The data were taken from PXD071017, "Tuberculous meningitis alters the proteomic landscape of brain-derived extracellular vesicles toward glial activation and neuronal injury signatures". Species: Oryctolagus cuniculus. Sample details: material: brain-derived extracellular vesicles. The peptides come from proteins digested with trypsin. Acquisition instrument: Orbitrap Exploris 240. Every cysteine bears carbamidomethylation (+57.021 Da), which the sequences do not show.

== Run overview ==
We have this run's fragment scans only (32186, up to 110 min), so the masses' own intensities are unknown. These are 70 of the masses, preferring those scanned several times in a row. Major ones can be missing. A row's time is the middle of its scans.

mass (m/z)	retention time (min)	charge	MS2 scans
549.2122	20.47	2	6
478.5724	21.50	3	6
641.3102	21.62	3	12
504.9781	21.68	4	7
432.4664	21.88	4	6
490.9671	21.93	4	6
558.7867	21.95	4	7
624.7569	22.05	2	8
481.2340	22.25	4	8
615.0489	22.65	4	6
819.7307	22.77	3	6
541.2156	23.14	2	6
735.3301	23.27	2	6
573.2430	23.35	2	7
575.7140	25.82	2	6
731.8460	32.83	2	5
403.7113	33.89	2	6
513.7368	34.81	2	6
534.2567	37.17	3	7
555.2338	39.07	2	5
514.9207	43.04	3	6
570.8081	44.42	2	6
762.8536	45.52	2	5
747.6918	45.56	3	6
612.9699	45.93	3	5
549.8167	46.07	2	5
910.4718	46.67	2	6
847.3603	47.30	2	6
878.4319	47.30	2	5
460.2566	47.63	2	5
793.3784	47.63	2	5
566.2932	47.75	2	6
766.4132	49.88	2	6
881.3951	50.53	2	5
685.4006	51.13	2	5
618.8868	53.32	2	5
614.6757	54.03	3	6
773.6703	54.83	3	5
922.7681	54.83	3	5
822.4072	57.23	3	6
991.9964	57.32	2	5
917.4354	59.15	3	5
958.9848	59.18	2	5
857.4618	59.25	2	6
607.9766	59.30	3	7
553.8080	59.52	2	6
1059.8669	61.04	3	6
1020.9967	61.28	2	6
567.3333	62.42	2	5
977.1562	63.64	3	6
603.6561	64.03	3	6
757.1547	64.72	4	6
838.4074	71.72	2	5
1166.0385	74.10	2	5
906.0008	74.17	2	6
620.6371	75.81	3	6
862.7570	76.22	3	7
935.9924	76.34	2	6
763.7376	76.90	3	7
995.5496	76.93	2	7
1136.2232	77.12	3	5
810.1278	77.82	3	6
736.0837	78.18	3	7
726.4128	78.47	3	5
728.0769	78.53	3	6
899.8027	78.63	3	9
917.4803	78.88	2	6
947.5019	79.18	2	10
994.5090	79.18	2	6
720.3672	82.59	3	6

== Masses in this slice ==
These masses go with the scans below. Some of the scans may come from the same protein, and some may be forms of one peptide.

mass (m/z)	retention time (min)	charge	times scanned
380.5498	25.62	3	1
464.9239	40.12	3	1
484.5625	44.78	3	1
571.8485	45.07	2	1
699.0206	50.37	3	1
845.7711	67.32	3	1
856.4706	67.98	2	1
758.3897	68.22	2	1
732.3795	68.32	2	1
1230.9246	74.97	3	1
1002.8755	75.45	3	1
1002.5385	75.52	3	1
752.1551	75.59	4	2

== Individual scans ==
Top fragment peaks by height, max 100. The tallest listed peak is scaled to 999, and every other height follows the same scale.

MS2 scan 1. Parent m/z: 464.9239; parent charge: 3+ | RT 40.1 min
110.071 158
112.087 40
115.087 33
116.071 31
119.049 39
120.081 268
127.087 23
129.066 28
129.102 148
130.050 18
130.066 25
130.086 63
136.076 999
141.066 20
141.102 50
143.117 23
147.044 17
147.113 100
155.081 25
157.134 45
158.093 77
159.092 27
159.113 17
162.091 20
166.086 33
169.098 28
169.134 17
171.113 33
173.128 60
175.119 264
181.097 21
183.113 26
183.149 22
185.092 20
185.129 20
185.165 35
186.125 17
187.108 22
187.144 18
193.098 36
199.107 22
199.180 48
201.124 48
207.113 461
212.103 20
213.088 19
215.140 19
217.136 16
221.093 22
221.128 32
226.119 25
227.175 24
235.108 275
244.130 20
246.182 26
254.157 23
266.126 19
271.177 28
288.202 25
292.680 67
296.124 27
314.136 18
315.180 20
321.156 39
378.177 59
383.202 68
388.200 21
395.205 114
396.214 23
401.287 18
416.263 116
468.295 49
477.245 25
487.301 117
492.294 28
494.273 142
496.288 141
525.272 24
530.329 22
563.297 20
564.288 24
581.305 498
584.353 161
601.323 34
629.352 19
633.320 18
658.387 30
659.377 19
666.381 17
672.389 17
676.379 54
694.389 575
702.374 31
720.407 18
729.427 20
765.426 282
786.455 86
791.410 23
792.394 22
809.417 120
Fragment annotation:
m/z 112.087: imm R-NH3
m/z 158.093: y1-NH3
m/z 175.119: y1
m/z 226.119: internal-PAG
m/z 271.177: y2-NH3
m/z 288.202: y2
m/z 292.680: y6++
m/z 296.124: internal-PTD-H2O
m/z 314.136: internal-PTD
m/z 383.202: b3
m/z 416.263: y4
m/z 468.295: a4
m/z 487.301: y5
m/z 496.288: b4
m/z 584.353: y6
m/z 676.379: b6-H2O
m/z 694.389: b6
m/z 791.410: b7-H2O
m/z 792.394: b7-NH3
m/z 809.417: b7
Likeliest peptide: RPELPTDPAGALR (confident)
Probable co-eluting peptide: YALSVGYR, 2+, precursor 464.75. Ions: b2 235.108, y3 395.205, y4 494.273, y5 581.305, y7 765.426

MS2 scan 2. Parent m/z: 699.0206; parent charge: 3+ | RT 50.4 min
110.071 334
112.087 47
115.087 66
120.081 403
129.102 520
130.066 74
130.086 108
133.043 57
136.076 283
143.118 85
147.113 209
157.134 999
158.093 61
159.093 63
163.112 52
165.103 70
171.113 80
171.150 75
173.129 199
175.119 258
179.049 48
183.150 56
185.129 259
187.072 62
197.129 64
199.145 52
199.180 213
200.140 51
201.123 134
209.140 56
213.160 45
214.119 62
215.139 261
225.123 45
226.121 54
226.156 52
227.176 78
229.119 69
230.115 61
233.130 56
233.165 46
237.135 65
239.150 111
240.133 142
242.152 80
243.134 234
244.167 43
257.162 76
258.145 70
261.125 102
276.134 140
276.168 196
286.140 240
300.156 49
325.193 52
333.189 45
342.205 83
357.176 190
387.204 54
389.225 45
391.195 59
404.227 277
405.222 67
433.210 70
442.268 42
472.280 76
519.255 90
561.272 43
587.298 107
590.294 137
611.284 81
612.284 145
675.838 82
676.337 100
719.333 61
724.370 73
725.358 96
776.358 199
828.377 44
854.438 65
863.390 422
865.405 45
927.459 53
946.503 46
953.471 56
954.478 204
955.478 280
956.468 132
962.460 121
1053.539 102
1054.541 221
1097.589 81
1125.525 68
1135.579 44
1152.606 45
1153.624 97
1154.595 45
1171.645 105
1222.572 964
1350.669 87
Fragment annotation:
m/z 112.087: imm R-NH3
m/z 120.081: imm F
m/z 136.076: imm Y
m/z 157.134: a2
m/z 158.093: y1-NH3
m/z 175.119: y1
m/z 185.129: b2
m/z 230.115: internal-AAS
m/z 242.152: b3
m/z 286.140: internal-IGD
m/z 333.189: y3
m/z 357.176: b4
m/z 387.204: y4-NH3
m/z 404.227: y4
m/z 433.210: internal-GDIF
m/z 519.255: y5
m/z 590.294: y6
m/z 675.838: y13++
m/z 676.337: y13++ M+1
m/z 719.333: y7
m/z 776.358: y8
m/z 863.390: y9
m/z 927.459: y17++
m/z 962.460: y10
m/z 1125.525: y11
m/z 1222.572: y12
m/z 1350.669: y13
Likeliest peptide: AIGDIFQKPYVSGEADAASR (confident)

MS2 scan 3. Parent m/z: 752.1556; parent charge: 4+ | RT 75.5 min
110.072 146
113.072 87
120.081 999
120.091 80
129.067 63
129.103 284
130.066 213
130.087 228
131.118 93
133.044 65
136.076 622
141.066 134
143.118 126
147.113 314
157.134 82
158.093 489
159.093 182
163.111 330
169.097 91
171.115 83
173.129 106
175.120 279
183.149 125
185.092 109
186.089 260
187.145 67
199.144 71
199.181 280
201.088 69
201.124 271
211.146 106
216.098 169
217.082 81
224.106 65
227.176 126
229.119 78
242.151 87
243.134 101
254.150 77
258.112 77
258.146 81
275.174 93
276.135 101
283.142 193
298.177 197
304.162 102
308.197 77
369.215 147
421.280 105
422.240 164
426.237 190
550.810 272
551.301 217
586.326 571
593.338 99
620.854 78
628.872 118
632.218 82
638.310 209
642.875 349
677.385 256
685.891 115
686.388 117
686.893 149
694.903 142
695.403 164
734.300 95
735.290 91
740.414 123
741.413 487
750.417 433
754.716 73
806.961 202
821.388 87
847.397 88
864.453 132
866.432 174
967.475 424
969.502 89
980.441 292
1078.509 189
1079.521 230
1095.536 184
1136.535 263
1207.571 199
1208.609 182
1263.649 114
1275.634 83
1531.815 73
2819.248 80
Fragment annotation:
m/z 110.072: imm H
m/z 120.081: imm F
m/z 129.103: y1-H2O
m/z 130.087: y1-NH3
m/z 147.113: y1
m/z 158.093: a2
m/z 186.089: b2
m/z 258.146: y2-NH3
m/z 275.174: y2
m/z 283.142: b3
m/z 308.197: internal-PPL
m/z 421.280: internal-PPLL
m/z 422.240: y3
m/z 638.310: y5
m/z 677.385: b7
m/z 866.432: y7
m/z 967.475: y8
m/z 1078.509: y9-NH3
m/z 1079.521: y9-NH3 M+1
m/z 1095.536: y9
m/z 1208.609: y10
Likeliest peptide: NAPPLLAASLAHEALSQLLQTDLSEFQK (probable)

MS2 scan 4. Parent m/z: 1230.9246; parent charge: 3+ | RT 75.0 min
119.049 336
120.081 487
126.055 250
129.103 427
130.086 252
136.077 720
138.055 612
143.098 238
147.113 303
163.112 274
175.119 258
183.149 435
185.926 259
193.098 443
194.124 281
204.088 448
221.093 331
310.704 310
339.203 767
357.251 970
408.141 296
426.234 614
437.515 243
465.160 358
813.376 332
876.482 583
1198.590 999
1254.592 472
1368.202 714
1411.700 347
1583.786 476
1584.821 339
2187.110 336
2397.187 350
Fragment annotation: no ion series assigned
Likeliest peptide: no confident match

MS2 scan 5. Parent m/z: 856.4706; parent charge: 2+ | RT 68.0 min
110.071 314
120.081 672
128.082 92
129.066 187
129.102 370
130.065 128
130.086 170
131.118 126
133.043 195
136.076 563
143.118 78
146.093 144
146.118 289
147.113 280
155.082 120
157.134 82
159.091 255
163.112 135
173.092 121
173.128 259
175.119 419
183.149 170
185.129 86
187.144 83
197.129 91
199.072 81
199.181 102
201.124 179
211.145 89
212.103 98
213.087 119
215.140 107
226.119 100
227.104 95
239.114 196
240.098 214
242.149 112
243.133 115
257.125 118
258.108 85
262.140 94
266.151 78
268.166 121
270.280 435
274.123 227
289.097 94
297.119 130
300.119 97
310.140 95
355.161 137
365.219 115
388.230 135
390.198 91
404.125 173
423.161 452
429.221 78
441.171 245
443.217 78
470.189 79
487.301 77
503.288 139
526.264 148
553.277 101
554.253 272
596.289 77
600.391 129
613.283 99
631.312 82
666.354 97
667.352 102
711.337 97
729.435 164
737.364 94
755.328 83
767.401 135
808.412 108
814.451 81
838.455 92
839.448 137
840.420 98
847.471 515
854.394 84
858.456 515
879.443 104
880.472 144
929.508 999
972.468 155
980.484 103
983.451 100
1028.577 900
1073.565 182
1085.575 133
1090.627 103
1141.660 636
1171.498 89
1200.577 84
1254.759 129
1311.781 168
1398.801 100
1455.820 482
Fragment annotation:
m/z 175.119: y1
m/z 239.114: b2-H2O
m/z 240.098: b2-NH3
m/z 242.149: internal-VAA
m/z 257.125: b2
m/z 297.119: b3-NH3
m/z 388.230: y4
m/z 441.171: b5-NH3
m/z 443.217: internal-AEEL
m/z 487.301: y5
m/z 553.277: b6-H2O
m/z 554.253: b6-NH3
m/z 600.391: y6
m/z 666.354: b7-H2O
m/z 667.352: b7-NH3
m/z 729.435: y7
m/z 847.471: precursor-H2O++
m/z 929.508: y9
m/z 1028.577: y10
m/z 1141.660: y11
m/z 1254.759: y12
m/z 1311.781: y13
m/z 1398.801: y14
m/z 1455.820: y15
Likeliest peptide: QQGSGLLVAEELVAAAR (confident)

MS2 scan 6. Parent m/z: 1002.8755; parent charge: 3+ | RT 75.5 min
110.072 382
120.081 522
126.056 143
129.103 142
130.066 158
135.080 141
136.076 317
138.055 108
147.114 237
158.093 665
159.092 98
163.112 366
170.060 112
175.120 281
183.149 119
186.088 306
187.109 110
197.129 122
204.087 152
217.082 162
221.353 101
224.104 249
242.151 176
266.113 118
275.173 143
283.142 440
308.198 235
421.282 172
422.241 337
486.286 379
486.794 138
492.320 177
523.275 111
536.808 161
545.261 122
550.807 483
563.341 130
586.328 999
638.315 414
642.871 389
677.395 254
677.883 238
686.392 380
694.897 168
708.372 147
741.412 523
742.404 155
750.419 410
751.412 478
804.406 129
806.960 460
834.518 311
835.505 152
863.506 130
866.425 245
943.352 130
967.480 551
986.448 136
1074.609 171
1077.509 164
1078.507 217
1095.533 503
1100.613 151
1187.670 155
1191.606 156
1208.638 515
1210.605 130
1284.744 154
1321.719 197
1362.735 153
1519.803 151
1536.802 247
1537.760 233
Fragment annotation:
m/z 110.072: imm H
m/z 120.081: imm F
m/z 129.103: y1-H2O
m/z 147.114: y1
m/z 158.093: a2
m/z 186.088: b2
m/z 266.113: b3-NH3
m/z 275.173: y2
m/z 283.142: b3
m/z 308.198: internal-PPL
m/z 421.282: internal-PPLL
m/z 422.241: y3
m/z 492.320: internal-PPLLA
m/z 638.315: y5
m/z 677.395: b7
m/z 751.412: y6
m/z 866.425: y7
m/z 967.480: y8
m/z 1077.509: y9-H2O
m/z 1078.507: y9-NH3
m/z 1095.533: y9
m/z 1191.606: y10-NH3
m/z 1208.638: y10
m/z 1321.719: y11
m/z 1536.802: y13
Likeliest peptide: NAPPLLAASLAHEALSQLLQTDLSEFQK with an M+1 precursor (confident)

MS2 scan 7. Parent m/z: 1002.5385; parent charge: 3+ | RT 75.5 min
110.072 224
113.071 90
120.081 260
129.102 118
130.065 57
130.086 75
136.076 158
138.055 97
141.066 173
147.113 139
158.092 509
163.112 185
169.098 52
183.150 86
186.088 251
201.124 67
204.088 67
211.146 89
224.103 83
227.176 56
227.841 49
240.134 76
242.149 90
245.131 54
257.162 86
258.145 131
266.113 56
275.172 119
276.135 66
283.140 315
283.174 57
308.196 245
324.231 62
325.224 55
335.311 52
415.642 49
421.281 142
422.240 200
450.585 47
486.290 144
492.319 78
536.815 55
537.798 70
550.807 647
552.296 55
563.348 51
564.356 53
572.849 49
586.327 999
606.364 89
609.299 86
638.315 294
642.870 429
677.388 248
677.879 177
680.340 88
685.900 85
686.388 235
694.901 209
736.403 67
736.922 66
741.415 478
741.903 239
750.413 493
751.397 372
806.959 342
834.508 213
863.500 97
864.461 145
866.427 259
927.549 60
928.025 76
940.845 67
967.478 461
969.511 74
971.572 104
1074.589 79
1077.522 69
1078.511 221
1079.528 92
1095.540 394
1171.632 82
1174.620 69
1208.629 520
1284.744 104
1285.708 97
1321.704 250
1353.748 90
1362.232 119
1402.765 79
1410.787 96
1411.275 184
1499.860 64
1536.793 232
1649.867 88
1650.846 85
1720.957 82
Same neutral mass as scan 3, at another charge and at about the same time. Shared peaks include scan 3's y1, y2, y3, y5, y7, y8, y9 and y10.
Fragment annotation:
m/z 110.072: imm H
m/z 120.081: imm F
m/z 129.102: y1-H2O
m/z 130.086: y1-NH3
m/z 147.113: y1
m/z 158.092: a2
m/z 186.088: b2
m/z 257.162: y2-H2O
m/z 258.145: y2-NH3
m/z 266.113: b3-NH3
m/z 275.172: y2
m/z 283.140: b3
m/z 308.196: internal-PPL
m/z 324.231: internal-PLL
m/z 421.281: internal-PPLL
m/z 422.240: y3
m/z 492.319: internal-PPLLA
m/z 606.364: b6
m/z 638.315: y5
m/z 751.397: y6
m/z 866.427: y7
m/z 940.845: y26+++
m/z 967.478: y8
m/z 1077.522: y9-H2O
m/z 1078.511: y9-NH3
m/z 1095.540: y9
m/z 1208.629: y10
m/z 1285.708: b13
m/z 1321.704: y11
m/z 1362.232: y25++
m/z 1410.787: y26++
m/z 1536.793: y13
m/z 1649.867: y14
Likeliest peptide: NAPPLLAASLAHEALSQLLQTDLSEFQK (confident)

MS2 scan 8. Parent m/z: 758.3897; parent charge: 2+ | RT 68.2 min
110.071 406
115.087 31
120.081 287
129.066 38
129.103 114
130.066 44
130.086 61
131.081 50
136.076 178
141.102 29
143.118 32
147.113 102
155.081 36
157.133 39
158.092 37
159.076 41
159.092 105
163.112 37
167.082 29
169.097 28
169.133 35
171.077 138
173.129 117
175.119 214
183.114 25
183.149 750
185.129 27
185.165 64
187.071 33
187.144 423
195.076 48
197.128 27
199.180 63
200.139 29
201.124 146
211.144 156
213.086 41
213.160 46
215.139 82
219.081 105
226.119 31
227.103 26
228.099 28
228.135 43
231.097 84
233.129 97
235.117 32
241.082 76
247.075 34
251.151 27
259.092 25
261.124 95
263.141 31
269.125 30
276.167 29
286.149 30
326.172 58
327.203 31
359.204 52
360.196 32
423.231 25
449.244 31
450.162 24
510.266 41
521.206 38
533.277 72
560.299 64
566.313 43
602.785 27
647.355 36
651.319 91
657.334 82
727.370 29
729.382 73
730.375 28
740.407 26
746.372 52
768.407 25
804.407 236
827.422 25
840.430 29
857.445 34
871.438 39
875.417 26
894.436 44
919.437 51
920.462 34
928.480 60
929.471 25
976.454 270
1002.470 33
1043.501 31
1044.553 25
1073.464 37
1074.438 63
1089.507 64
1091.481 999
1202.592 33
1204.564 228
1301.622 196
Fragment annotation:
m/z 120.081: imm F
m/z 136.076: imm Y
m/z 158.092: y1-NH3
m/z 173.129: a2
m/z 175.119: y1
m/z 183.114: b2-H2O
m/z 201.124: b2
m/z 871.438: y7
m/z 1002.470: y8
m/z 1089.507: y9
m/z 1202.592: y10
Likeliest peptide: TVLLSMGTFDLYR (probable)
Probable co-eluting peptide: TIPIDGDFFSFTR, 2+, precursor 758.38. Ions: b2 215.139, y2 276.167, y4 510.266, y5 657.334, y6 804.407, y7 919.437, y8 976.454, y9 1091.481, y10 1204.564, y11 1301.622

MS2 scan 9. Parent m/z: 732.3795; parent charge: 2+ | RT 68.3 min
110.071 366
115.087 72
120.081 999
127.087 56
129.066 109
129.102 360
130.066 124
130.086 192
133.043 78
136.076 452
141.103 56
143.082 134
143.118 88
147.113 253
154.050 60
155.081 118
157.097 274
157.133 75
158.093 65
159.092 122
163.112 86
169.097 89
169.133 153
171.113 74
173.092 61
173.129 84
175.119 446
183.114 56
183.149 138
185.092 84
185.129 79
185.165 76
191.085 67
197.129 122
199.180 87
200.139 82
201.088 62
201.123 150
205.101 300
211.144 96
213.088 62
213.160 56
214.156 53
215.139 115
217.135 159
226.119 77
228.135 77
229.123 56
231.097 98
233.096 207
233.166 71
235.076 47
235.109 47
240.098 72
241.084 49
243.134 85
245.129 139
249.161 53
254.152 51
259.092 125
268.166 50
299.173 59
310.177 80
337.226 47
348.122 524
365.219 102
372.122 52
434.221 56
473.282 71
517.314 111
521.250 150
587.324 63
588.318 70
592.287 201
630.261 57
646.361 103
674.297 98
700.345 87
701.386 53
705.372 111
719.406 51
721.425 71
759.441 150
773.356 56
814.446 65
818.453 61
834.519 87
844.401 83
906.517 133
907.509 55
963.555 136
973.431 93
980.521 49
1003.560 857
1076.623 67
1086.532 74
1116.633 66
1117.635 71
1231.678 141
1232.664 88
Fragment annotation:
m/z 120.081: imm F
m/z 158.093: y1-NH3
m/z 175.119: y1
m/z 205.101: a2
m/z 233.096: b2
m/z 348.122: b3
m/z 517.314: y5
m/z 646.361: y6
m/z 759.441: y7
m/z 906.517: y8
m/z 1003.560: y9
m/z 1116.633: y10
m/z 1117.635: y10 M+1
m/z 1231.678: y11
Likeliest peptide: TMDLPFLEASALR (confident)

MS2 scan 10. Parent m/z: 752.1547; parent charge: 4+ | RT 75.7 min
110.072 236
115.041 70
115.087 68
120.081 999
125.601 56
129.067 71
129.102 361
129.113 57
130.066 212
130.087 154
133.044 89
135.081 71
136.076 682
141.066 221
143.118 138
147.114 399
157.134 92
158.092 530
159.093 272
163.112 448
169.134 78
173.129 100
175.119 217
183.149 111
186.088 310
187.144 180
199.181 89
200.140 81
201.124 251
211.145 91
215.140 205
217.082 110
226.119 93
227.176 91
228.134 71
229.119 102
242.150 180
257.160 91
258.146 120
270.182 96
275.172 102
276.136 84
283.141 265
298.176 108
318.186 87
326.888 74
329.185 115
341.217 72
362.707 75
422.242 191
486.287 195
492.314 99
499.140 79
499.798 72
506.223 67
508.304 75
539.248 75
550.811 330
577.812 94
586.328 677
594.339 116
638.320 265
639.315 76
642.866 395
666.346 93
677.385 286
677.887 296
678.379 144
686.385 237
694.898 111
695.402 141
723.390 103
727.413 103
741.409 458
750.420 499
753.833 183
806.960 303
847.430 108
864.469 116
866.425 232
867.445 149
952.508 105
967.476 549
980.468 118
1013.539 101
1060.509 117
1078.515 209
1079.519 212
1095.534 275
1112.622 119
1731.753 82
The same precursor as scan 3 and at about the same time. Shared peaks include scan 3's b3, y1, y2, y3, y5, y7, y8 and y9.
Fragment annotation:
m/z 110.072: imm H
m/z 120.081: imm F
m/z 129.102: y1-H2O
m/z 130.087: y1-NH3
m/z 147.114: y1
m/z 158.092: a2
m/z 186.088: b2
m/z 257.160: y2-H2O
m/z 258.146: y2-NH3
m/z 275.172: y2
m/z 283.141: b3
m/z 329.185: internal-LSQ
m/z 422.242: y3
m/z 638.320: y5
m/z 866.425: y7
m/z 967.476: y8
m/z 1078.515: y9-NH3
m/z 1079.519: y9-NH3 M+1
m/z 1095.534: y9
Likeliest peptide: NAPPLLAASLAHEALSQLLQTDLSEFQK (probable)

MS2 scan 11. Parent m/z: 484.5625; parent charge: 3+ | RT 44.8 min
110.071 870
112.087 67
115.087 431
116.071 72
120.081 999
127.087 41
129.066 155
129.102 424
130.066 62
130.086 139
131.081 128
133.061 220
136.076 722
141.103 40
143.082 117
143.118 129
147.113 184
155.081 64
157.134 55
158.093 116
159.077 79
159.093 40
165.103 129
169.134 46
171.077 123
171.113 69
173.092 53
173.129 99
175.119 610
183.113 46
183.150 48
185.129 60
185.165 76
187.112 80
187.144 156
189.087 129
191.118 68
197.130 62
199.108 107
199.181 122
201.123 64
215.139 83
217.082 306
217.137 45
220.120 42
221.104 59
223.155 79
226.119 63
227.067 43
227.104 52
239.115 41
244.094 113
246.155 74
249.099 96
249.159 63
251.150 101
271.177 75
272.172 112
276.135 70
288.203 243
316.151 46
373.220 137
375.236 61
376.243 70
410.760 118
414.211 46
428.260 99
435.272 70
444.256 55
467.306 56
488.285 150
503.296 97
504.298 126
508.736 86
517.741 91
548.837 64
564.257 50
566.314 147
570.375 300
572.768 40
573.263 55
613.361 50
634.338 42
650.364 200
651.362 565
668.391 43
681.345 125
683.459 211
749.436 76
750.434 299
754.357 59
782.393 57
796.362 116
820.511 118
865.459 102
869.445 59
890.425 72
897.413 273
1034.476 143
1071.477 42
Fragment annotation:
m/z 110.071: imm H
m/z 112.087: imm R-NH3
m/z 115.087: a2
m/z 120.081: imm F
m/z 143.082: b2
m/z 158.093: y1-NH3
m/z 175.119: y1
m/z 271.177: y2-NH3
m/z 288.203: y2
m/z 435.272: y3
m/z 508.736: y8-H2O++
m/z 517.741: y8++
m/z 566.314: y4
m/z 572.768: y9-H2O++
m/z 681.345: y5
m/z 796.362: y6
m/z 897.413: y7
m/z 1034.476: y8
Likeliest peptide: AAFQHTDDMFLR (confident)
Probable co-eluting peptide: TDVFQSLR, 2+, precursor 483.26. Ions: b2 217.082, b3 316.151, y3 375.236, y4 503.296, y5 650.364, y6 749.436

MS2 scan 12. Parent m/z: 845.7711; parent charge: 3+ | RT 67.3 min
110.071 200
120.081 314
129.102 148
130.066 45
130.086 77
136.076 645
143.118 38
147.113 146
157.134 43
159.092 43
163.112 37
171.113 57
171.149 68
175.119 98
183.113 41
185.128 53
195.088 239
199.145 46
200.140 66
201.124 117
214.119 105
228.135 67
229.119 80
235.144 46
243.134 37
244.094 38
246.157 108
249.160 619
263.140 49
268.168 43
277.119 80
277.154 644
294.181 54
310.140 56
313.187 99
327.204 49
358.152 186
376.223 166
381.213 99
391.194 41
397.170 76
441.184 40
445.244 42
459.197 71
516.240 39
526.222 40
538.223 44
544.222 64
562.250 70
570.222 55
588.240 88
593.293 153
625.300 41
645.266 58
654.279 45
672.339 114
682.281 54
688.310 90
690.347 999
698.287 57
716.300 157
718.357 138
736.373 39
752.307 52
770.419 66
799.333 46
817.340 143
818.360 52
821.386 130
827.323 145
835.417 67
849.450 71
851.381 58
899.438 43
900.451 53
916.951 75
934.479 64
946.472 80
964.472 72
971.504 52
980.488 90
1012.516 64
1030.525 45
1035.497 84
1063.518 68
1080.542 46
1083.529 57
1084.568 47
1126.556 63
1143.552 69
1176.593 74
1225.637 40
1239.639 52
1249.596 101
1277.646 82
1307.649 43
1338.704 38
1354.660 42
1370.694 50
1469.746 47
Fragment annotation: no ion series assigned
Likeliest peptide: no confident match
Some peaks fit a peptide that may have been co-isolated: LYVVNLYGPTHTLELMPPDSFK, 3+, precursor 845.44. Ions: y1 147.113, b2 277.154, y2 294.181, b3 376.223, y3 381.213, y5 593.293, y6 690.347, y7 821.386, y9 1063.518, y10 1176.593, y11 1277.646

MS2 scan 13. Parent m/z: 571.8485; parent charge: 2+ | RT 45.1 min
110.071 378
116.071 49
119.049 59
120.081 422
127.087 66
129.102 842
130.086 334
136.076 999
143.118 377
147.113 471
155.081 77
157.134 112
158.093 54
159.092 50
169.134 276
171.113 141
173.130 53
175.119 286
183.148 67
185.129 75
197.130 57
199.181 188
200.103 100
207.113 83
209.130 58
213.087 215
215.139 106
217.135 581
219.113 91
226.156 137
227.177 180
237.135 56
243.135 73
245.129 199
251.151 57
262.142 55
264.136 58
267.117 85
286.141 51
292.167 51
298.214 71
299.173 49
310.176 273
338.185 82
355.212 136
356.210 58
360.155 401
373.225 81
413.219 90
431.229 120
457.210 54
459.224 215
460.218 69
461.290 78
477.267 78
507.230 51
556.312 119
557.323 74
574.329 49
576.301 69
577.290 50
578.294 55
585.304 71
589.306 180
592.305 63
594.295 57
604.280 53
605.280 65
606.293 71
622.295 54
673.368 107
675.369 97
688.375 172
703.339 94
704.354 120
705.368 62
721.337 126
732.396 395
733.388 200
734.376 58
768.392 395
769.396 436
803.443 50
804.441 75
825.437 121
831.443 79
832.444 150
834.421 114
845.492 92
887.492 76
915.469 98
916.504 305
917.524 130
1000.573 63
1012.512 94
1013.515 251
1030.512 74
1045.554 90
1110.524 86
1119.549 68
Fragment annotation:
m/z 158.093: y1-NH3
m/z 175.119: y1
m/z 199.181: a2
m/z 227.177: b2
m/z 298.214: b3
m/z 556.312: y6-H2O
m/z 574.329: y6
m/z 675.369: y7
m/z 732.396: y8
m/z 845.492: y9
m/z 916.504: y10
Likeliest peptide: ILAIGTGTGAIR (probable)
Probable co-eluting peptide: KPFPDFVYK, 2+, precursor 570.81. Ions: y1 147.113, b2 226.156, y2 310.176, b3 373.225, b5 585.304, y6 768.392, b7 831.443, y8 1012.512

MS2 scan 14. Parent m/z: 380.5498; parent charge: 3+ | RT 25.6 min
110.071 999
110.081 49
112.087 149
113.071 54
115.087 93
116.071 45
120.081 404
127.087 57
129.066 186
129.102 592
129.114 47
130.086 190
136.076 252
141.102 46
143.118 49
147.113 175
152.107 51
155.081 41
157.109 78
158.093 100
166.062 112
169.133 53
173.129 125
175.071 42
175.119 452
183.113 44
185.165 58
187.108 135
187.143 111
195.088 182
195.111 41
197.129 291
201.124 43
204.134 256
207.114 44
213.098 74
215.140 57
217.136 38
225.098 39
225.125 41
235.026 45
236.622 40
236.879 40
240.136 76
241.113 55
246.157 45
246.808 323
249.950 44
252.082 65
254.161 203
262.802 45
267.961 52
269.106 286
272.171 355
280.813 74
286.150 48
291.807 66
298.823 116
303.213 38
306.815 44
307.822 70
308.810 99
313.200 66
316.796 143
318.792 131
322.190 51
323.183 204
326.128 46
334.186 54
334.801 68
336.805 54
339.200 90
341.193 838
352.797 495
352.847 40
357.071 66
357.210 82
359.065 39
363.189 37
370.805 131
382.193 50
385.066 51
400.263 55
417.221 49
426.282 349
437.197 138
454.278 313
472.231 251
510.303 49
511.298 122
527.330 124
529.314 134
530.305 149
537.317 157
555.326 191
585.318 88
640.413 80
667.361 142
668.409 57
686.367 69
Fragment annotation:
m/z 110.071: imm H
m/z 112.087: imm R-NH3
m/z 129.102: y1-H2O
m/z 129.114: a1
m/z 130.086: y1-NH3
m/z 147.113: y1
m/z 187.108: y2-NH3
m/z 204.134: y2
m/z 236.622: y4++
m/z 254.161: b2
m/z 313.200: a3
m/z 323.183: b3-H2O
m/z 326.128: internal-MHG
m/z 341.193: b3
m/z 382.193: internal-IMH
m/z 426.282: a4
m/z 454.278: b4
m/z 472.231: y4
m/z 527.330: a5
m/z 537.317: b5-H2O
m/z 555.326: b5
m/z 585.318: y5
m/z 640.413: a6
m/z 668.409: b6
m/z 686.367: y6
Likeliest peptide: RPSLTIMHGK (confident)

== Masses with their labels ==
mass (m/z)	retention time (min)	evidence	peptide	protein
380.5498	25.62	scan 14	RPSLTIMHGK	STXBP5L
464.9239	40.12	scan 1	RPELPTDPAGALR	PPM1F
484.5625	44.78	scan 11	AAFQHTDDMFLR	PPM1F
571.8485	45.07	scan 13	ILAIGTGTGAIR	STXBP5L
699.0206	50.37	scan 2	AIGDIFQKPYVSGEADAASR	PPM1F
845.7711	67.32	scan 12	unknown	-
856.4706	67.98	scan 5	QQGSGLLVAEELVAAAR	PPM1F
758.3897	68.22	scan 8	TVLLSMGTFDLYR	STXBP5L
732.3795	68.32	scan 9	TMDLPFLEASALR	PLCG1
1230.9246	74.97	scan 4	unknown	-
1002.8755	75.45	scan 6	NAPPLLAASLAHEALSQLLQTDLSEFQK with an M+1 precursor	PPM1F
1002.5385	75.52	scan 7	NAPPLLAASLAHEALSQLLQTDLSEFQK	PPM1F
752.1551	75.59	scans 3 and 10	NAPPLLAASLAHEALSQLLQTDLSEFQK	PPM1F

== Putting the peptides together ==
- Scans 1, 2, 3, 5, 6, 7, 10 and 11: 5 peptides of Protein phosphatase 1F (PPM1F, G1SEK2). These scans cover residues 70-97, 218-242, 325-344 and 380-396 of its 446 residues.
- Scans 8, 13 and 14: 3 peptides of Syntaxin-binding protein 5-like (STXBP5L, A0A5F9C1S0). These scans cover residues 84-95, 337-346 and 671-683 of its 1234 residues.